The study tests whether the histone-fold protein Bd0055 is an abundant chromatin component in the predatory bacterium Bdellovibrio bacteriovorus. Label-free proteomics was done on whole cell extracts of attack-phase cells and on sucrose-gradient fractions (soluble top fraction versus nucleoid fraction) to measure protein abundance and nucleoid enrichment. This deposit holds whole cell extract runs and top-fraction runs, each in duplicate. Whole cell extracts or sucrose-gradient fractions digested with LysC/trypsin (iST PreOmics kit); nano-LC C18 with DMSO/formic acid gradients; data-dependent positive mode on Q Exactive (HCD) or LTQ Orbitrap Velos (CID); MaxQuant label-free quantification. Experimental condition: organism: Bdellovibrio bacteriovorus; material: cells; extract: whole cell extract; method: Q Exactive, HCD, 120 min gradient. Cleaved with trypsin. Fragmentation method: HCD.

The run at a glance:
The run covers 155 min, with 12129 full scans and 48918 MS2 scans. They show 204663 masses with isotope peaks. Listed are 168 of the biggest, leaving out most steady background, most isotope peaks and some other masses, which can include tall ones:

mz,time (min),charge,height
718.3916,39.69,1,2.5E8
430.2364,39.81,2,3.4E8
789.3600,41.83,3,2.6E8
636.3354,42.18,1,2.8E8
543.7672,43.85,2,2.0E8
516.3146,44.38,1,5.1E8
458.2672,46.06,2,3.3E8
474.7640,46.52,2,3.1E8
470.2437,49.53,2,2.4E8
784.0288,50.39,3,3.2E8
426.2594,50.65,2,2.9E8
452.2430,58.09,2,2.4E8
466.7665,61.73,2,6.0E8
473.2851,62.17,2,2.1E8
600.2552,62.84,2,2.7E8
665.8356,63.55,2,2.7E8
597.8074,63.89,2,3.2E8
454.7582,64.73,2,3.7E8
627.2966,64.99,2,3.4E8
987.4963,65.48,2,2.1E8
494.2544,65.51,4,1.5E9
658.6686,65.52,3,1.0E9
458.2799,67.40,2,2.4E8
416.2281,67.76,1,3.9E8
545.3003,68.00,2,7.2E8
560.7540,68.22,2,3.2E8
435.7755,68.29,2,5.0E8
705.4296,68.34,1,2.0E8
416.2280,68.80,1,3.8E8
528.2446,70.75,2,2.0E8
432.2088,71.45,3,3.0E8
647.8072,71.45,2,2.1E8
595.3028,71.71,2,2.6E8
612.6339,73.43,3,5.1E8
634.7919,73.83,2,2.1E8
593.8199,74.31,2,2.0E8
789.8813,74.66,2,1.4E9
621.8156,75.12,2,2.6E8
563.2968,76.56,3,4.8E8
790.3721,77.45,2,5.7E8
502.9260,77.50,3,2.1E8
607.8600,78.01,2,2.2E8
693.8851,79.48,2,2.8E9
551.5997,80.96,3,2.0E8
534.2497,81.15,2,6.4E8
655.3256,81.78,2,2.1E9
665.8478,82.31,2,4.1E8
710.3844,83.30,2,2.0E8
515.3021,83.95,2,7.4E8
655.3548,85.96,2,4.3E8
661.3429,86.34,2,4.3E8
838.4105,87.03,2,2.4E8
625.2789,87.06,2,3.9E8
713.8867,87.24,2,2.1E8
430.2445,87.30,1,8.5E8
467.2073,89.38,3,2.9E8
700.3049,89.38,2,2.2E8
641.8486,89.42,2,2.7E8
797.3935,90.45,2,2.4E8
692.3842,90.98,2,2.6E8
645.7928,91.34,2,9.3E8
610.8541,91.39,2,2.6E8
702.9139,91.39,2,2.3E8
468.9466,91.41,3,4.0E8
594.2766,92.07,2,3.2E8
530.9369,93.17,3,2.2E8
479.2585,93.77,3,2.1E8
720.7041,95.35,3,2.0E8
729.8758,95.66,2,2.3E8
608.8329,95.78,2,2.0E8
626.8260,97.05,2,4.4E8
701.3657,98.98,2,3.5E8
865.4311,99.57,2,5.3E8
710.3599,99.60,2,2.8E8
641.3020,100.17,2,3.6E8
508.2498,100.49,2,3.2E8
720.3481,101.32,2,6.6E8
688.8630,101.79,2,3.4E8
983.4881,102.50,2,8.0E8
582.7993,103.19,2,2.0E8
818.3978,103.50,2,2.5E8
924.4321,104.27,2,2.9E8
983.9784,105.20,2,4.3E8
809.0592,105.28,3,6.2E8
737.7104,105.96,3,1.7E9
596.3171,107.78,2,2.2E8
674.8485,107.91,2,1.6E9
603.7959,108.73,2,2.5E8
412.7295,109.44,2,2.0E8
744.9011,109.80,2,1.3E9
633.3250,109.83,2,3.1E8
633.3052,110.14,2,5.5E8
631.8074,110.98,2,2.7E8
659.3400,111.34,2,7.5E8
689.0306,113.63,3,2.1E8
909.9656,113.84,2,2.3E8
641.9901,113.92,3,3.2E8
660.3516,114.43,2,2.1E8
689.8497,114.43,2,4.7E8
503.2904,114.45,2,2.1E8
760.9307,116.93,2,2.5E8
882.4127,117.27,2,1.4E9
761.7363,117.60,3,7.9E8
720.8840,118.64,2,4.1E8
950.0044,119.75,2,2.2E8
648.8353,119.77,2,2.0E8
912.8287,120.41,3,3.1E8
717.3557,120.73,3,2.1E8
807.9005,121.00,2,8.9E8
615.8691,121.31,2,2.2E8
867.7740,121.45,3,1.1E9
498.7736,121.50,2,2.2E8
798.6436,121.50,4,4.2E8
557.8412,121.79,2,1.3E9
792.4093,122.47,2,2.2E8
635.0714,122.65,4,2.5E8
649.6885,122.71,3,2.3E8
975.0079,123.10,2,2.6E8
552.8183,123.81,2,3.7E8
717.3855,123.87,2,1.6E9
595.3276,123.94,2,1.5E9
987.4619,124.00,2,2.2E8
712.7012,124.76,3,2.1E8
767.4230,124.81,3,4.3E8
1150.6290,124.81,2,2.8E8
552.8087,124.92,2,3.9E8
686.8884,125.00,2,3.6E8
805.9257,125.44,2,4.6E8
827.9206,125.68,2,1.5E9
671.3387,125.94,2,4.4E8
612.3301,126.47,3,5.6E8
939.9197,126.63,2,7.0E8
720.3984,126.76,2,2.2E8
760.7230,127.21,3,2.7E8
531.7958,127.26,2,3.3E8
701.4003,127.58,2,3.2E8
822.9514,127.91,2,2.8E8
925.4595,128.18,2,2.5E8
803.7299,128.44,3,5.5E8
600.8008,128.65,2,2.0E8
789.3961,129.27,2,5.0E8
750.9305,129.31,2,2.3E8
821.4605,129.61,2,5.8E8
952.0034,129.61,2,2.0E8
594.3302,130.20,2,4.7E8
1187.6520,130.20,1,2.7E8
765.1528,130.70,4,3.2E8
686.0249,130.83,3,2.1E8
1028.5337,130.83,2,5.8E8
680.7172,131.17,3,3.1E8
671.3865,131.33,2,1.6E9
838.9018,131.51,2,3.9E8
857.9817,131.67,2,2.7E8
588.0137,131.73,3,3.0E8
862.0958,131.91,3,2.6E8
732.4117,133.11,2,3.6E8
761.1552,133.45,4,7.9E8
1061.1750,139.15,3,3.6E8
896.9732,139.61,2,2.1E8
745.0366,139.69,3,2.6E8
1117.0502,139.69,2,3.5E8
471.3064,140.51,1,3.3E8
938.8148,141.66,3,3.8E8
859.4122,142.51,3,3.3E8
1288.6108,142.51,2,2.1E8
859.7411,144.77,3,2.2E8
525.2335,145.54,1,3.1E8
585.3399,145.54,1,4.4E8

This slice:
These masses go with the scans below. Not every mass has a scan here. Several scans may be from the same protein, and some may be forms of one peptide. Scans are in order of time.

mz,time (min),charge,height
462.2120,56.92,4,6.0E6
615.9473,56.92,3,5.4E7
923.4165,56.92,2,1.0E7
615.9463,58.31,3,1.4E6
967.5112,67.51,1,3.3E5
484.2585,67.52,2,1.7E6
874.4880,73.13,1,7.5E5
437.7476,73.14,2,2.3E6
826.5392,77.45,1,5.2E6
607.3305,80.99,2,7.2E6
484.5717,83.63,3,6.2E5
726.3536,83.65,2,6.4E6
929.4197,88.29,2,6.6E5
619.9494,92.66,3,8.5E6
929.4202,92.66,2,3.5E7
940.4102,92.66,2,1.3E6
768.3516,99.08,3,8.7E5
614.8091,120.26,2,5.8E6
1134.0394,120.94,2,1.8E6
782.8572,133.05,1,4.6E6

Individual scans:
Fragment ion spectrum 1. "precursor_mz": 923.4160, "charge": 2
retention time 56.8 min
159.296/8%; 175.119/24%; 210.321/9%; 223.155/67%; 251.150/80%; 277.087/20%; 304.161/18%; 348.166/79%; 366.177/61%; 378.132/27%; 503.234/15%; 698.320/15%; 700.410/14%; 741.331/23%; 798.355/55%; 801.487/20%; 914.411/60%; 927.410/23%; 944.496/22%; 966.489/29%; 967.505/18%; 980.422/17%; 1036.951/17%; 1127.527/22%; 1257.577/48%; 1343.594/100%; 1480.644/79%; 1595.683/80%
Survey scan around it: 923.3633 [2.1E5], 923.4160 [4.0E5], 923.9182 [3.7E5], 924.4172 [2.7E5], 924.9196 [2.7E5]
Fragment assignments: y1 = 175.119; y2 = 304.161; y6 = 798.355; y7 = 927.410; y9 = 1127.527; y11 = 1343.594; y12 = 1480.644; y13 = 1595.683; b2 = 251.150; b3 = 366.177; b4 = 503.234; b3-H2O = 348.166; b12-H2O^2 = 698.320; a2 = 223.155; parent-H2O^2 = 914.411
Potential peptides:
  HLDHSESLETYTEER: 0.99
Protein: Ribosome-associated protein Y (PSrp-1, Q6MPK4)

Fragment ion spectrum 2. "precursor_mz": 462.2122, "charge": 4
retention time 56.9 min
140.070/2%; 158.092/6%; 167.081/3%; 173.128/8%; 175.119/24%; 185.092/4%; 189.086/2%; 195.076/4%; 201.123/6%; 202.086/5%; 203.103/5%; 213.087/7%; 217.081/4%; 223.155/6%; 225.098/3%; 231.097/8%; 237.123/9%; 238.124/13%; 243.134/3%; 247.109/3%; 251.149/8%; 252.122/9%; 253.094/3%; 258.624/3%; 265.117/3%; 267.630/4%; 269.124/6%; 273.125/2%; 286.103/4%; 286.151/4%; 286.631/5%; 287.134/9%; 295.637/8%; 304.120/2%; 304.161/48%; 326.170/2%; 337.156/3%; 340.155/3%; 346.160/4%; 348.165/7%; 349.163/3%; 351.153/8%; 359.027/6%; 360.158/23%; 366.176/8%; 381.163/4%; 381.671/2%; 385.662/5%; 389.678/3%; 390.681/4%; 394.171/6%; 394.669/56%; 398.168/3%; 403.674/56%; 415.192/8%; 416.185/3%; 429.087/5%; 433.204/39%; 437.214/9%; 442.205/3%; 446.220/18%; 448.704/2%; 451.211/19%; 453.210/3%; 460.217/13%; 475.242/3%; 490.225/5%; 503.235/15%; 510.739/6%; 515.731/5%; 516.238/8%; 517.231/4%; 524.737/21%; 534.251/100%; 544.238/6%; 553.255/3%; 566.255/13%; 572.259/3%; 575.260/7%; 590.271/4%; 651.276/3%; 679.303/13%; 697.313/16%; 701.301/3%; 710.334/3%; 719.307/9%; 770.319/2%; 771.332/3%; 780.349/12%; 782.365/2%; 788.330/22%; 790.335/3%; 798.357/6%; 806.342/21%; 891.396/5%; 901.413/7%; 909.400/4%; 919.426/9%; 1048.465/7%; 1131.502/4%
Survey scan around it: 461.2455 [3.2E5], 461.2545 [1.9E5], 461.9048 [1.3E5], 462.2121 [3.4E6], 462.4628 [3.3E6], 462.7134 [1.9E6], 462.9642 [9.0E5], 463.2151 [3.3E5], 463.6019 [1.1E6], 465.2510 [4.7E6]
Same neutral mass as scan 1, in a different charge state and at about the same time. Recurring here: scan 1's b2, b3, b4, y1, y2 and y6.
Fragment assignments: y1 = 175.119; y2 = 304.161; y3 = 433.204; y4 = 534.251; y4^2 = 267.630; y5 = 697.313; y5^2 = 349.163; y6 = 798.357; b2 = 251.149; b3 = 366.176; b4 = 503.235; b4^2 = 252.122; b5 = 590.271; b5^2 = 295.637; b6 = 719.307; b6^2 = 360.158; b7 = 806.342; b7^2 = 403.674; b8 = 919.426; b8^2 = 460.217; b9 = 1048.465; b9^2 = 524.737; b10^2 = 575.260; y1-NH3 = 158.092; y2-H2O = 286.151; y2-NH3 = 287.134; y3-H2O = 415.192; y4-H2O = 516.238; y4-H2O^2 = 258.624; y5-H2O = 679.303; y5-H2O^2 = 340.155; y6-H2O = 780.349; y6-H2O^2 = 390.681; y7-H2O = 909.400; b3-H2O = 348.165; b5-H2O = 572.259; b5-H2O^2 = 286.631; b6-H2O = 701.301; b6-H2O^2 = 351.153; b7-H2O = 788.330; b7-H2O^2 = 394.669; b8-H2O = 901.413; b8-H2O^2 = 451.211; b9-H2O^2 = 515.731; b10-H2O = 1131.502; b10-H2O^2 = 566.255; a2 = 223.155; a4 = 475.242; SL-CO internal = 173.128; SE-CO internal = 189.086; SL internal = 201.123; ET-CO internal = 203.103; ET-H2O internal = 213.087; SE internal = 217.081; HS internal = 225.098; ET internal = 231.097; TY-CO internal = 237.123; LE internal = 243.134; TY-H2O internal = 247.109; DH internal = 253.094; TY internal = 265.117; LDHS internal = 453.210
Potential peptides:
  HLDHSESLETYTEER: 0.99
Protein: Ribosome-associated protein Y (PSrp-1, Q6MPK4)

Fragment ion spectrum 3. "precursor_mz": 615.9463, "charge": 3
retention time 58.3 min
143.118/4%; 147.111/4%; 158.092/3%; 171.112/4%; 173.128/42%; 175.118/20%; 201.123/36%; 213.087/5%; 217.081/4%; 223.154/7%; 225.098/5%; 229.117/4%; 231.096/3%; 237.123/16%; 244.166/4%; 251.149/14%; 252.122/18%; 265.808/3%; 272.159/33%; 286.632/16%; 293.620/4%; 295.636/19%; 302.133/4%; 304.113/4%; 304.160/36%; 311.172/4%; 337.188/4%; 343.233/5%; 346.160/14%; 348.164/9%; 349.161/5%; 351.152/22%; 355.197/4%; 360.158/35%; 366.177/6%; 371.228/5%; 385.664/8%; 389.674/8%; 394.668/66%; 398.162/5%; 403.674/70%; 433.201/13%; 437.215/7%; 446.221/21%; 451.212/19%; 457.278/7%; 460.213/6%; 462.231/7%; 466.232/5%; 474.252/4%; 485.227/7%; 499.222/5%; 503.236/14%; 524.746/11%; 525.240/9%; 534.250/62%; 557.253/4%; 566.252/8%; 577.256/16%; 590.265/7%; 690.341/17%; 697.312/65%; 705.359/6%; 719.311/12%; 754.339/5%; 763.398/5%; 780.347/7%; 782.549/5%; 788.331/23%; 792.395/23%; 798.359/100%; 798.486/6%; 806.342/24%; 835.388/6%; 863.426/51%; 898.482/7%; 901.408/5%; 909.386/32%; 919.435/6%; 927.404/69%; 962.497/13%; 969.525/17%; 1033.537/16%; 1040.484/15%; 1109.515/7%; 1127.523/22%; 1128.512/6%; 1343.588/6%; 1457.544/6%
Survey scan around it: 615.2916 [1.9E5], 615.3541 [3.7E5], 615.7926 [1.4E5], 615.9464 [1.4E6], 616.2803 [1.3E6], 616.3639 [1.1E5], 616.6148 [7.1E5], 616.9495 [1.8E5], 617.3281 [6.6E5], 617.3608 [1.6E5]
Same neutral mass as scan 1, in a different charge state, but 2 min later. Recurring here: that scan's b3, b4, y1, y2, y6, y7, y9 and y11.
Fragment assignments: y1 = 175.118; y2 = 304.160; y3 = 433.201; y4 = 534.250; y5 = 697.312; y5^2 = 349.161; y6 = 798.359; y7 = 927.404; y8 = 1040.484; y9 = 1127.523; y11 = 1343.588; b2 = 251.149; b3 = 366.177; b4 = 503.236; b4^2 = 252.122; b5 = 590.265; b5^2 = 295.636; b6 = 719.311; b6^2 = 360.158; b7 = 806.342; b7^2 = 403.674; b8 = 919.435; b8^2 = 460.213; y1-NH3 = 158.092; y6-H2O = 780.347; y7-H2O = 909.386; y9-H2O = 1109.515; b3-H2O = 348.164; b4-H2O = 485.227; b5-H2O^2 = 286.632; b6-H2O^2 = 351.152; b7-H2O = 788.331; b7-H2O^2 = 394.668; b8-H2O = 901.408; b8-H2O^2 = 451.212; b10-H2O^2 = 566.252; a2 = 223.154; SL-CO internal = 173.128; SL internal = 201.123; ET-H2O internal = 213.087; SE internal = 217.081; HS internal = 225.098; LD internal = 229.117; ET internal = 231.096; SES internal = 304.113
Potential peptides:
  HLDHSESLETYTEER: 0.99
Protein: Ribosome-associated protein Y (PSrp-1, Q6MPK4)

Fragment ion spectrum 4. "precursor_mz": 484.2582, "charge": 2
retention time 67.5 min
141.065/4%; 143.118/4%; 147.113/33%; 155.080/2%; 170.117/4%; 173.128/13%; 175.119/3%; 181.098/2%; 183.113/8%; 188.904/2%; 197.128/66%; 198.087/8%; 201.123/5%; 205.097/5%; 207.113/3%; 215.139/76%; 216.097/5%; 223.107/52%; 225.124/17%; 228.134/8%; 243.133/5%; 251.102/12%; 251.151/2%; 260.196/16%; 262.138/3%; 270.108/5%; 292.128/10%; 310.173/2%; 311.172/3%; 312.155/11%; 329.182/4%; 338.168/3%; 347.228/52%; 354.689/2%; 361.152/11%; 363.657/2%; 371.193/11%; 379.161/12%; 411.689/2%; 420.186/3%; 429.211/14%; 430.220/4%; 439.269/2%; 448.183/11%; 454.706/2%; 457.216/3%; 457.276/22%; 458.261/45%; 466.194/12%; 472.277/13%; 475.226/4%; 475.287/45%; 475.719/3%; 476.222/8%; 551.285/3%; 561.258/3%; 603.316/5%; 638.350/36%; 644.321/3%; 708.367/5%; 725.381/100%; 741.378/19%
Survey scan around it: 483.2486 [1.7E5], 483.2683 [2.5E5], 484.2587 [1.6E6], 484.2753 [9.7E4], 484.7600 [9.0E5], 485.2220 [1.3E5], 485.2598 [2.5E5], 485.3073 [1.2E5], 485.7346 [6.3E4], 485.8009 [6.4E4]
Fragment assignments: y1 = 147.113; y2 = 260.196; y3 = 347.228; y4 = 475.287; y5 = 638.350; y6 = 725.381; b2 = 243.133; y4-H2O = 457.276; y4-NH3 = 458.261; b2-H2O = 225.124; b3-H2O = 312.155; a2 = 215.139; LS-CO internal = 173.128; LS-H2O internal = 183.113; QS-H2O internal = 198.087; LS internal = 201.123; QS internal = 216.097; SY-CO internal = 223.107; SY internal = 251.102; YQ internal = 292.128; QSL-H2O internal = 311.172; QSL internal = 329.182; SYQ-H2O internal = 361.152; SYQ internal = 379.161; SYQS internal = 466.194
Potential peptides:
  ELSYQSLK: 0.99
Protein: Lipoprotein (Bd1284, Q6MNH1)

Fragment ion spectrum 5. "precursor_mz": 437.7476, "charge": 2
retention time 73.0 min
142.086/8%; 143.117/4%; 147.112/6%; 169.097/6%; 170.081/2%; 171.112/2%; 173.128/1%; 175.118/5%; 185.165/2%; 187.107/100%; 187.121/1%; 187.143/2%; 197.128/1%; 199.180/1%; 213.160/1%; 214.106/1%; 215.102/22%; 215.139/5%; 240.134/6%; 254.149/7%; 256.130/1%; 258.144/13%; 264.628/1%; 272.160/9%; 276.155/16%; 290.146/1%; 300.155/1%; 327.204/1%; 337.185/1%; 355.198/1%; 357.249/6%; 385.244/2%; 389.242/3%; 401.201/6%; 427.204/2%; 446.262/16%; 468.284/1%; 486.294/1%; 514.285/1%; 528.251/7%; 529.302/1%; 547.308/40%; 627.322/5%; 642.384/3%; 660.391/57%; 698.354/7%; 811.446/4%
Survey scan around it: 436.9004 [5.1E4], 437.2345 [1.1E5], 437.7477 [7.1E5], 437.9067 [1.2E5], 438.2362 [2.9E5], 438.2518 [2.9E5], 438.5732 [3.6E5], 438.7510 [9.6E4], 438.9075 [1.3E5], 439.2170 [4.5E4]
Fragment assignments: y1 = 147.112; y2 = 276.155; y3 = 389.242; y4 = 446.262; y5 = 547.308; y6 = 660.391; b2 = 215.102; y2-H2O = 258.144; y5-H2O = 529.302; y6-H2O = 642.384; a2 = 187.107; GI-CO internal = 143.117; GI internal = 171.112; VI-CO internal = 185.165; IT-CO internal = 187.143; IT-H2O internal = 197.128; VI internal = 213.160; IT internal = 215.139; ITG-H2O internal = 254.149; ITG internal = 272.160; GIE internal = 300.155; ITGI internal = 385.244; TGIE internal = 401.201
Potential peptides:
  DVITGIEK: 0.85
  DVITGLEK: 0.10
Leucine and isoleucine cannot be told apart here.
Protein: Chaperone protein DnaJ (dnaJ, Q6MNG0)
Looks chimeric with: FPGTVIAVTHDR, charge 3, m/z 438.24; its peaks: y1 = 175.118; y2 = 290.146; y3 = 427.204; y4 = 528.251; y5 = 627.322; y6 = 698.354

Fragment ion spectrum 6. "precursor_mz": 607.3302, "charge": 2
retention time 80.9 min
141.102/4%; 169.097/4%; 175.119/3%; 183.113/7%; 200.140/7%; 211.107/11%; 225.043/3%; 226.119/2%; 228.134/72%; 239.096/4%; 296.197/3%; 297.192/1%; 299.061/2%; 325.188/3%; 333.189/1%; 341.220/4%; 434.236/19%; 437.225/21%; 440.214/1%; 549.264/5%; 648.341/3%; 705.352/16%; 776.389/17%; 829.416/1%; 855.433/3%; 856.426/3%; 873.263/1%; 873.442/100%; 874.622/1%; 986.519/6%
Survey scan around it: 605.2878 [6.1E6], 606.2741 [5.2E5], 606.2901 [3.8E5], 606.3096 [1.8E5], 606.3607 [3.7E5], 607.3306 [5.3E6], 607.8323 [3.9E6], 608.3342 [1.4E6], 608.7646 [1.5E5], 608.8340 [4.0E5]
Fragment assignments: y1 = 175.119; y3 = 333.189; y4 = 434.236; y5 = 549.264; y7 = 705.352; y8 = 776.389; y9 = 873.442; y9^2 = 437.225; y10 = 986.519; b2 = 228.134; b3 = 341.220; y9-H2O = 855.433; b2-NH3 = 211.107; a2 = 200.140; PA-CO internal = 141.102; PA internal = 169.097; PAG internal = 226.119; NIP internal = 325.188; PAGVD internal = 440.214
Potential peptides:
  LNIPAGVDTGTR: 0.99
Protein: Chaperone protein DnaJ (dnaJ, Q6MNG0)

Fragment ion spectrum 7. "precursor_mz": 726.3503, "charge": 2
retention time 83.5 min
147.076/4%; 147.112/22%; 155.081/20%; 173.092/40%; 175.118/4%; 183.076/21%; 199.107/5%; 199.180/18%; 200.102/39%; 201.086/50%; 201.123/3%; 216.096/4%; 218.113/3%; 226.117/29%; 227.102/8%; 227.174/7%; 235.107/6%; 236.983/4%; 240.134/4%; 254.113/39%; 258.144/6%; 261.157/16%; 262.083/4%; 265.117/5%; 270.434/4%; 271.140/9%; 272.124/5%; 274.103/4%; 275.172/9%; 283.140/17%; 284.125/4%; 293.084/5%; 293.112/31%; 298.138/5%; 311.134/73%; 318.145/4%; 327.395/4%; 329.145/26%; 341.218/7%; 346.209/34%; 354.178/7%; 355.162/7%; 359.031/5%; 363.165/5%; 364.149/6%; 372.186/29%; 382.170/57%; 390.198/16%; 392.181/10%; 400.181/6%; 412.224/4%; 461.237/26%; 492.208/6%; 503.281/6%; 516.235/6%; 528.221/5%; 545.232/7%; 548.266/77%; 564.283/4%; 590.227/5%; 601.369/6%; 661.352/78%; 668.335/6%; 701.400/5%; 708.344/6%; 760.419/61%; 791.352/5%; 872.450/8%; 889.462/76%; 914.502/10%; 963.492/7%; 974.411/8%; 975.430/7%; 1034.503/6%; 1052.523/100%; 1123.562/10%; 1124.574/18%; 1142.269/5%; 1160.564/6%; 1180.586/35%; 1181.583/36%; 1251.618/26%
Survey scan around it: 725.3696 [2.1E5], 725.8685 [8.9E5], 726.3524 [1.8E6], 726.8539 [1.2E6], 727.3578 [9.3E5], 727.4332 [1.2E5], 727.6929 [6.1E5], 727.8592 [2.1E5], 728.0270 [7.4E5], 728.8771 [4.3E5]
Fragment assignments: y1 = 147.112; y2 = 275.172; y3 = 346.209; y4 = 461.237; y5 = 548.266; y6 = 661.352; y7 = 760.419; y8 = 889.462; y9 = 1052.523; y10 = 1123.562; y11 = 1180.586; y12 = 1251.618; b2 = 201.086; b3 = 272.124; b4 = 329.145; b5 = 400.181; b8 = 791.352; y2-NH3 = 258.144; y9-H2O = 1034.503; b2-H2O = 183.076; b3-H2O = 254.113; b4-H2O = 311.134; b5-H2O = 382.170; b6-H2O = 545.232; a2 = 173.092; a5 = 372.186; AQ internal = 200.102; LS internal = 201.123; AY internal = 235.107; YE-CO internal = 265.117; AAGA internal = 271.140; SDA internal = 274.103; YE internal = 293.112; AGAY internal = 363.165; AYE internal = 364.149; YEV internal = 392.181; y11 M+1 = 1181.583
Potential peptides:
  EAAGAYEVLSDAQK: 0.90
Protein: Chaperone protein DnaJ (dnaJ, Q6MNG0)

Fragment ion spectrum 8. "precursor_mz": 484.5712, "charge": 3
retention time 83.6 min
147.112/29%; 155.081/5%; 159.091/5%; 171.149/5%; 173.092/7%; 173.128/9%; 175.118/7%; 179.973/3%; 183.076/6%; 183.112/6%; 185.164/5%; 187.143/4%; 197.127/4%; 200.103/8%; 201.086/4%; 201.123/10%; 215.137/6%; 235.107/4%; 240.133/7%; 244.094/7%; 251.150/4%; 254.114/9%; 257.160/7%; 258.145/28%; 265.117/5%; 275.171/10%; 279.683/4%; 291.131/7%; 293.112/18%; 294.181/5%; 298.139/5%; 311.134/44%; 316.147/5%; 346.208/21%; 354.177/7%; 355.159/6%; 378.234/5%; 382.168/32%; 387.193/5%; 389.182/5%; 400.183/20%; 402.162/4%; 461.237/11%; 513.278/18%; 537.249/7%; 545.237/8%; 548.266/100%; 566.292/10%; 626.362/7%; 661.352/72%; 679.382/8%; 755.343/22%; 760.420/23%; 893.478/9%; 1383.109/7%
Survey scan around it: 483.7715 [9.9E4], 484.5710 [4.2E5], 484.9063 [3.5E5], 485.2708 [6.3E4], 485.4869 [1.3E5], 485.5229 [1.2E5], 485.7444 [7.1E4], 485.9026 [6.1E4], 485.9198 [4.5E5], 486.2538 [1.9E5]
The same neutral mass as scan 7, at another charge and at about the same time. Shared peaks include scan 7's b5, y1, y2, y3, y4, y5, y6 and y7.
Fragment assignments: y1 = 147.112; y2 = 275.171; y3 = 346.208; y4 = 461.237; y5 = 548.266; y6 = 661.352; y7 = 760.420; b2 = 201.086; b5 = 400.183; y2-H2O = 257.160; y2-NH3 = 258.145; b2-H2O = 183.076; b3-H2O = 254.114; b4-H2O = 311.134; b5-H2O = 382.168; b6-H2O = 545.237; a2 = 173.092; LS-CO internal = 173.128; LS-H2O internal = 183.112; AQ internal = 200.103; LS internal = 201.123; AY internal = 235.107; YE-CO internal = 265.117; YE internal = 293.112; SDAQ internal = 402.162
Potential peptides:
  EAAGAYEVLSDAQK: 0.99
Protein: Chaperone protein DnaJ (dnaJ, Q6MNG0)

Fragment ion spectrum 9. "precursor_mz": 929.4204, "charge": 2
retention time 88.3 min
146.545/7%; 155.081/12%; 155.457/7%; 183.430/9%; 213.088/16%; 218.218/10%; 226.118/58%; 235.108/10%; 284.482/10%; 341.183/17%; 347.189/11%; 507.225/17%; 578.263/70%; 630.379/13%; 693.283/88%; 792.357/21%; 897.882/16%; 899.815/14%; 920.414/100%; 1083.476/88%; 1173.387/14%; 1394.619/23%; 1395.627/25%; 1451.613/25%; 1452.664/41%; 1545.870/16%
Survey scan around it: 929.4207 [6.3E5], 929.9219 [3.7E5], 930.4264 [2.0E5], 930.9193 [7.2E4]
Fragment assignments: y3 = 347.189; y4 = 507.225; y5 = 578.263; y6 = 693.283; y7 = 792.357; y9 = 920.414; y10 = 1083.476; y13 = 1394.619; b2-H2O = 155.081; b3-H2O = 226.118; PD internal = 213.088; AY internal = 235.108; y13 M+1 = 1395.627
Potential peptides:
  ATAYGPDVYGAVDAC[Carbamidomethyl]AEK: 0.90
Protein: Ribosome-associated protein Y (PSrp-1, Q6MPK4)

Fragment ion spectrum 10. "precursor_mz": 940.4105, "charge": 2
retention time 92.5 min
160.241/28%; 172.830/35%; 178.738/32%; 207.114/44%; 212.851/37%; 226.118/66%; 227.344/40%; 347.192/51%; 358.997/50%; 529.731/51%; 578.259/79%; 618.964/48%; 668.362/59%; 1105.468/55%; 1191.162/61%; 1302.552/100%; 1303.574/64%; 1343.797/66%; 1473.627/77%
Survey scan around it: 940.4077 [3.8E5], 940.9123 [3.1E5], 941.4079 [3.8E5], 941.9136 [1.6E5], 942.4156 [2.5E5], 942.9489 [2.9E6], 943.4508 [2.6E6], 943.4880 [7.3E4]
Fragment assignments: y3 = 347.192; y5 = 578.259; y14 = 1473.627; b13 = 1302.552; b3-H2O = 226.118
Potential peptides:
  ATAYGPDVYGAVDAC[Carbamidomethyl]AEK with a sodium ion in place of a proton (+21.982 Da); the site is not settled: 0.40
Protein: Ribosome-associated protein Y (PSrp-1, Q6MPK4), if the peptide is right

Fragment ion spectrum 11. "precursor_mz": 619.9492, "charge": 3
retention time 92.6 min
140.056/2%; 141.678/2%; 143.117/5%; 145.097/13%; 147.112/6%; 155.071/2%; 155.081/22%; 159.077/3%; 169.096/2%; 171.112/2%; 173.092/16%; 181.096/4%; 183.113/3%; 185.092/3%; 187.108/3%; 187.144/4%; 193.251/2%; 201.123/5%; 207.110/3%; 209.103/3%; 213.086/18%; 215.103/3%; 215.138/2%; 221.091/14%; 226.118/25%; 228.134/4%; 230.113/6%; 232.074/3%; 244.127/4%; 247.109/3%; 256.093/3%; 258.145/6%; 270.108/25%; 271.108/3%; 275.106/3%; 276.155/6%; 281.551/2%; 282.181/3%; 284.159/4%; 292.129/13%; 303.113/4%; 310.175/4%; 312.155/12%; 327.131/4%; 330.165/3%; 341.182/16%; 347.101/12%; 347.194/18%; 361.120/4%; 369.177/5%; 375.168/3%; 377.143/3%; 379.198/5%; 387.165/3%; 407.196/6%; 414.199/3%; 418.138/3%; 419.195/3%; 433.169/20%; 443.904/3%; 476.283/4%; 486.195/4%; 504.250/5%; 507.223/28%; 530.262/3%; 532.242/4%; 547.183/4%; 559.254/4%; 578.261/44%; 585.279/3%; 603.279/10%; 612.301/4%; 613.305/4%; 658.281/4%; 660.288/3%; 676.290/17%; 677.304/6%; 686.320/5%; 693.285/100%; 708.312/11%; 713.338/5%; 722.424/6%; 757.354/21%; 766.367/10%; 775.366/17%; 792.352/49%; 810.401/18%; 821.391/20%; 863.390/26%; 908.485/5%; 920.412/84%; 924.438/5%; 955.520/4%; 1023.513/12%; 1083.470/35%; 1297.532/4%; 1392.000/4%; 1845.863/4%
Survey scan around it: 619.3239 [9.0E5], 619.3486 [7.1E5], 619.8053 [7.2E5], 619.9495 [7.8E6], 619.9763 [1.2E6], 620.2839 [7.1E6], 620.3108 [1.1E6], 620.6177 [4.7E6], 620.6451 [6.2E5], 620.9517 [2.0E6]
Same neutral mass as scan 9, in a different charge state, but 4 min later. Shared peaks include that scan's y3, y4, y5, y6, y7, y9 and y10.
Fragment assignments: y1 = 147.112; y2 = 276.155; y3 = 347.194; y4 = 507.223; y5 = 578.261; y6 = 693.285; y7 = 792.352; y8 = 863.390; y9 = 920.412; y10 = 1083.470; b2 = 173.092; b3 = 244.127; b4 = 407.196; b7 = 676.290; b8 = 775.366; y2-H2O = 258.145; y3-NH3 = 330.165; b2-H2O = 155.081; b3-H2O = 226.118; b7-H2O = 658.281; b8-H2O = 757.354; a2 = 145.097; a4 = 379.198; AV-CO internal = 143.117; AV internal = 171.112; PD-CO internal = 185.092; DV-CO internal = 187.108; PD internal = 213.086; DV internal = 215.103; YG internal = 221.091; GAV internal = 228.134; AC[Carbamidomethyl] internal = 232.074; GPD internal = 270.108; AYG internal = 292.129; AC[Carbamidomethyl]A internal = 303.113; PDV internal = 312.155; DAC[Carbamidomethyl] internal = 347.101; C[Carbamidomethyl]AE internal = 361.120; GPDV internal = 369.177; DAC[Carbamidomethyl]A internal = 418.138; YGPD internal = 433.169; PDVYG internal = 532.242; PDVYGA internal = 603.279
Potential peptides:
  ATAYGPDVYGAVDAC[Carbamidomethyl]AEK: 0.99
Protein: Ribosome-associated protein Y (PSrp-1, Q6MPK4)

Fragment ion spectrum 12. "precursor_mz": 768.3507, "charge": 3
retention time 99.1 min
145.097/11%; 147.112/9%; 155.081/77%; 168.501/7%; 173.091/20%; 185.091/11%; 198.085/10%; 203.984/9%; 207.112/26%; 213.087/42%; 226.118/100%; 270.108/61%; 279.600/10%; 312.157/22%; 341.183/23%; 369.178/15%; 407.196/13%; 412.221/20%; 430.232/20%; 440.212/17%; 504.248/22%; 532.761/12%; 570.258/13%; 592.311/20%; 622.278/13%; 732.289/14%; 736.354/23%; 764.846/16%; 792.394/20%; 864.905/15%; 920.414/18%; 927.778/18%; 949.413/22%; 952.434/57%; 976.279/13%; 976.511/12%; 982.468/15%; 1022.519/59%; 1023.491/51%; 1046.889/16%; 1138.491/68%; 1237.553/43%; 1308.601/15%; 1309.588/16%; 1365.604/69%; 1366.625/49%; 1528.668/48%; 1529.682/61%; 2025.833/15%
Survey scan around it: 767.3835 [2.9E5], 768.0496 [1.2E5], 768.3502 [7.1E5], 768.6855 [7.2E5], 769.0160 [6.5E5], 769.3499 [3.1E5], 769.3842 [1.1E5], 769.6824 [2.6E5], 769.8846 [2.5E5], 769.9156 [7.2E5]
Against scan 9, the neutral mass is about 445.20 Da heavier. Shifted by that mass: that scan's y3 to 792.394 (y6 here), y4 to 952.434 (y7 here), y6 to 1138.491 (y9 here), y7 to 1237.553 (y10 here), y9 to 1365.604 (y12 here).
Fragment assignments: y1 = 147.112; y4 = 592.311; y6 = 792.394; y7 = 952.434; y9 = 1138.491; y10 = 1237.553; y11 = 1308.601; y12 = 1365.604; y13 = 1528.668; y13^2 = 764.846; y16^2 = 920.414; b2 = 173.091; b4 = 407.196; b2-H2O = 155.081; b3-H2O = 226.118; a2 = 145.097; PD-CO internal = 185.091; PD internal = 213.087; GPD internal = 270.108; PDV internal = 312.157; GPDV internal = 369.178; y13 M+1 = 1529.682
Potential peptides:
  ATAYGPDVYGAVDAC[Carbamidomethyl]AEK[Carbamidomethyl]MEK: 0.75
Protein: Ribosome-associated protein Y (PSrp-1, Q6MPK4), if the peptide is right

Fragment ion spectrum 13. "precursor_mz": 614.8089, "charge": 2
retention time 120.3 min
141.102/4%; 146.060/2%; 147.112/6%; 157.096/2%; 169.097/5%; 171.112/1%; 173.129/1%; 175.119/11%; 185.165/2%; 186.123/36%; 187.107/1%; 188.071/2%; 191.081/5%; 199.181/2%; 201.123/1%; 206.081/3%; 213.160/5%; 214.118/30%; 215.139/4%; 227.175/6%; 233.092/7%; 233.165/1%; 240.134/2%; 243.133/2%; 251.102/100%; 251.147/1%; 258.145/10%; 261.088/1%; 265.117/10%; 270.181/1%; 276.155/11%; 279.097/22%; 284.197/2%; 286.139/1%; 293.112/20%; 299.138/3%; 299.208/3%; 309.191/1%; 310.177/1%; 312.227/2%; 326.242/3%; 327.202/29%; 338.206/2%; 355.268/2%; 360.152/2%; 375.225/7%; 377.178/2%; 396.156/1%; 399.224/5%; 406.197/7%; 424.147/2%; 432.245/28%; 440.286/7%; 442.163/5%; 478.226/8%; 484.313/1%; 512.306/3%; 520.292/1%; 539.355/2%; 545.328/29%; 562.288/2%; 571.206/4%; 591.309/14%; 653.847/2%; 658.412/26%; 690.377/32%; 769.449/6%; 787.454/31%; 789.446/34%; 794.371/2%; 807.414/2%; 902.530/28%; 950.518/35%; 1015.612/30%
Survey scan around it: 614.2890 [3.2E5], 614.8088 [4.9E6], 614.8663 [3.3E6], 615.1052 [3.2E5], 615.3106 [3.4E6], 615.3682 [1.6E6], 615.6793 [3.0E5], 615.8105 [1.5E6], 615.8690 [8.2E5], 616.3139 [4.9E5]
Fragment assignments: y1 = 147.112; y2 = 276.155; y3 = 375.225; y4 = 432.245; y5 = 545.328; y6 = 658.412; y7 = 787.454; y8 = 950.518; b2 = 279.097; b3 = 442.163; b4 = 571.206; y2-H2O = 258.145; y7-H2O = 769.449; b2-H2O = 261.088; b3-H2O = 424.147; a2 = 251.102; GV internal = 157.096; LG internal = 171.112; IL-CO internal = 199.181; EI-CO internal = 215.139; IL internal = 227.175; EI internal = 243.133; YE-CO internal = 265.117; LGV internal = 270.181; ILG internal = 284.197; GVE internal = 286.139; YE internal = 293.112; LGVE internal = 399.224; YEI internal = 406.197
Potential peptides:
  DYYEILGVEK: 0.99
Protein: Chaperone protein DnaJ (dnaJ, Q6MNG0)
Looks chimeric with: NVLLVVITSDR, charge 2, m/z 614.87; its peaks: y1 = 175.119; b2 = 214.118; b3 = 327.202; y3 = 377.178; b4 = 440.286; y4 = 478.226; b5 = 539.355; y5 = 591.309; y6 = 690.377; y7 = 789.446; y8 = 902.530; y9 = 1015.612

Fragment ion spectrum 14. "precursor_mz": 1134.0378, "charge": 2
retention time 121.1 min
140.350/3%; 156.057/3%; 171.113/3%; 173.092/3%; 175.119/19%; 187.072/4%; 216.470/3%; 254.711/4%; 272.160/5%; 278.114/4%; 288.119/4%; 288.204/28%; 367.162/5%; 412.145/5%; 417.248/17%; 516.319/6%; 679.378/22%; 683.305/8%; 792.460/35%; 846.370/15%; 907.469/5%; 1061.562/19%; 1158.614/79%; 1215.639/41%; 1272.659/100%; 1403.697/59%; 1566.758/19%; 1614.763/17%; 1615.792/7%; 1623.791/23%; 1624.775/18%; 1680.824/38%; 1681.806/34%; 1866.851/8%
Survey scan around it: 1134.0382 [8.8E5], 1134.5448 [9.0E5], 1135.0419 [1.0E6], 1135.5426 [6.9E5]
Fragment assignments: y1 = 175.119; y2 = 288.204; y3 = 417.248; y4 = 516.319; y5 = 679.378; y6 = 792.460; y9 = 1061.562; y10 = 1158.614; y11 = 1215.639; y12 = 1272.659; y13 = 1403.697; y14 = 1566.758; y15 = 1623.791; y16 = 1680.824; y18 = 1866.851; b2 = 171.113; b3 = 272.160; b8-H2O = 683.305; b9-H2O = 846.370; AT internal = 173.092; EG internal = 187.072; GGY internal = 278.114; TEG internal = 288.119; PPGD internal = 367.162
Potential peptides:
  VATEGEGGYMGGPPGDLYVEIR: 0.99
Protein: Chaperone protein DnaJ (dnaJ, Q6MNG0)

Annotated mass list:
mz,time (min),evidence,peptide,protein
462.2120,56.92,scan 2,HLDHSESLETYTEER,PSrp-1
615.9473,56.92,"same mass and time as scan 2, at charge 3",HLDHSESLETYTEER,PSrp-1
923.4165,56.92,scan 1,HLDHSESLETYTEER,PSrp-1
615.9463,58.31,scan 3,HLDHSESLETYTEER,PSrp-1
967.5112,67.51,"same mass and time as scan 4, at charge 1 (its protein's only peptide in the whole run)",ELSYQSLK,Lipoprotein (Q6MNH1) (rests on one peptide)
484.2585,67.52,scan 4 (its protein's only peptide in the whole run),ELSYQSLK,Lipoprotein (Q6MNH1) (rests on one peptide)
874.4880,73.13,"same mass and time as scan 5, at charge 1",DVITGIEK,dnaJ
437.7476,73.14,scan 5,DVITGIEK,dnaJ
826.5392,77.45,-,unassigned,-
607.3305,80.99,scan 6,LNIPAGVDTGTR,dnaJ
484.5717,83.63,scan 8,EAAGAYEVLSDAQK,dnaJ
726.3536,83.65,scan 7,EAAGAYEVLSDAQK,dnaJ
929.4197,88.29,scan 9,ATAYGPDVYGAVDAC[Carbamidomethyl]AEK,PSrp-1
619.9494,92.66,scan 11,ATAYGPDVYGAVDAC[Carbamidomethyl]AEK,PSrp-1
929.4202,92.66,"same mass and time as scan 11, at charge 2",ATAYGPDVYGAVDAC[Carbamidomethyl]AEK,PSrp-1
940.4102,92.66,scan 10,"ATAYGPDVYGAVDAC[Carbamidomethyl]AEK, carrying a sodium ion in place of a proton (+21.982 Da) at an undetermined site (only a guess)","PSrp-1, if the peptide is right"
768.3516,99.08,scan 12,ATAYGPDVYGAVDAC[Carbamidomethyl]AEK[Carbamidomethyl]MEK (uncertain),"PSrp-1, if the peptide is right"
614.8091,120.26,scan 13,DYYEILGVEK,dnaJ
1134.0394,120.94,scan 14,VATEGEGGYMGGPPGDLYVEIR,dnaJ
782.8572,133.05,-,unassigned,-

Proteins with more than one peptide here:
- Scans 1, 2, 3, 9 and 11: 2 peptides of Ribosome-associated protein Y (PSrp-1, Q6MPK4). These scans cover residues 9-23 and 63-80 of its 116 residues. Scans 10 and 12 may belong here too.
- Scans 5, 6, 7, 8, 13 and 14: 5 peptides of Chaperone protein DnaJ (dnaJ, Q6MNG0). These scans cover residues 6-15, 50-63, 135-142, 222-233 and 236-257 of its 371 residues.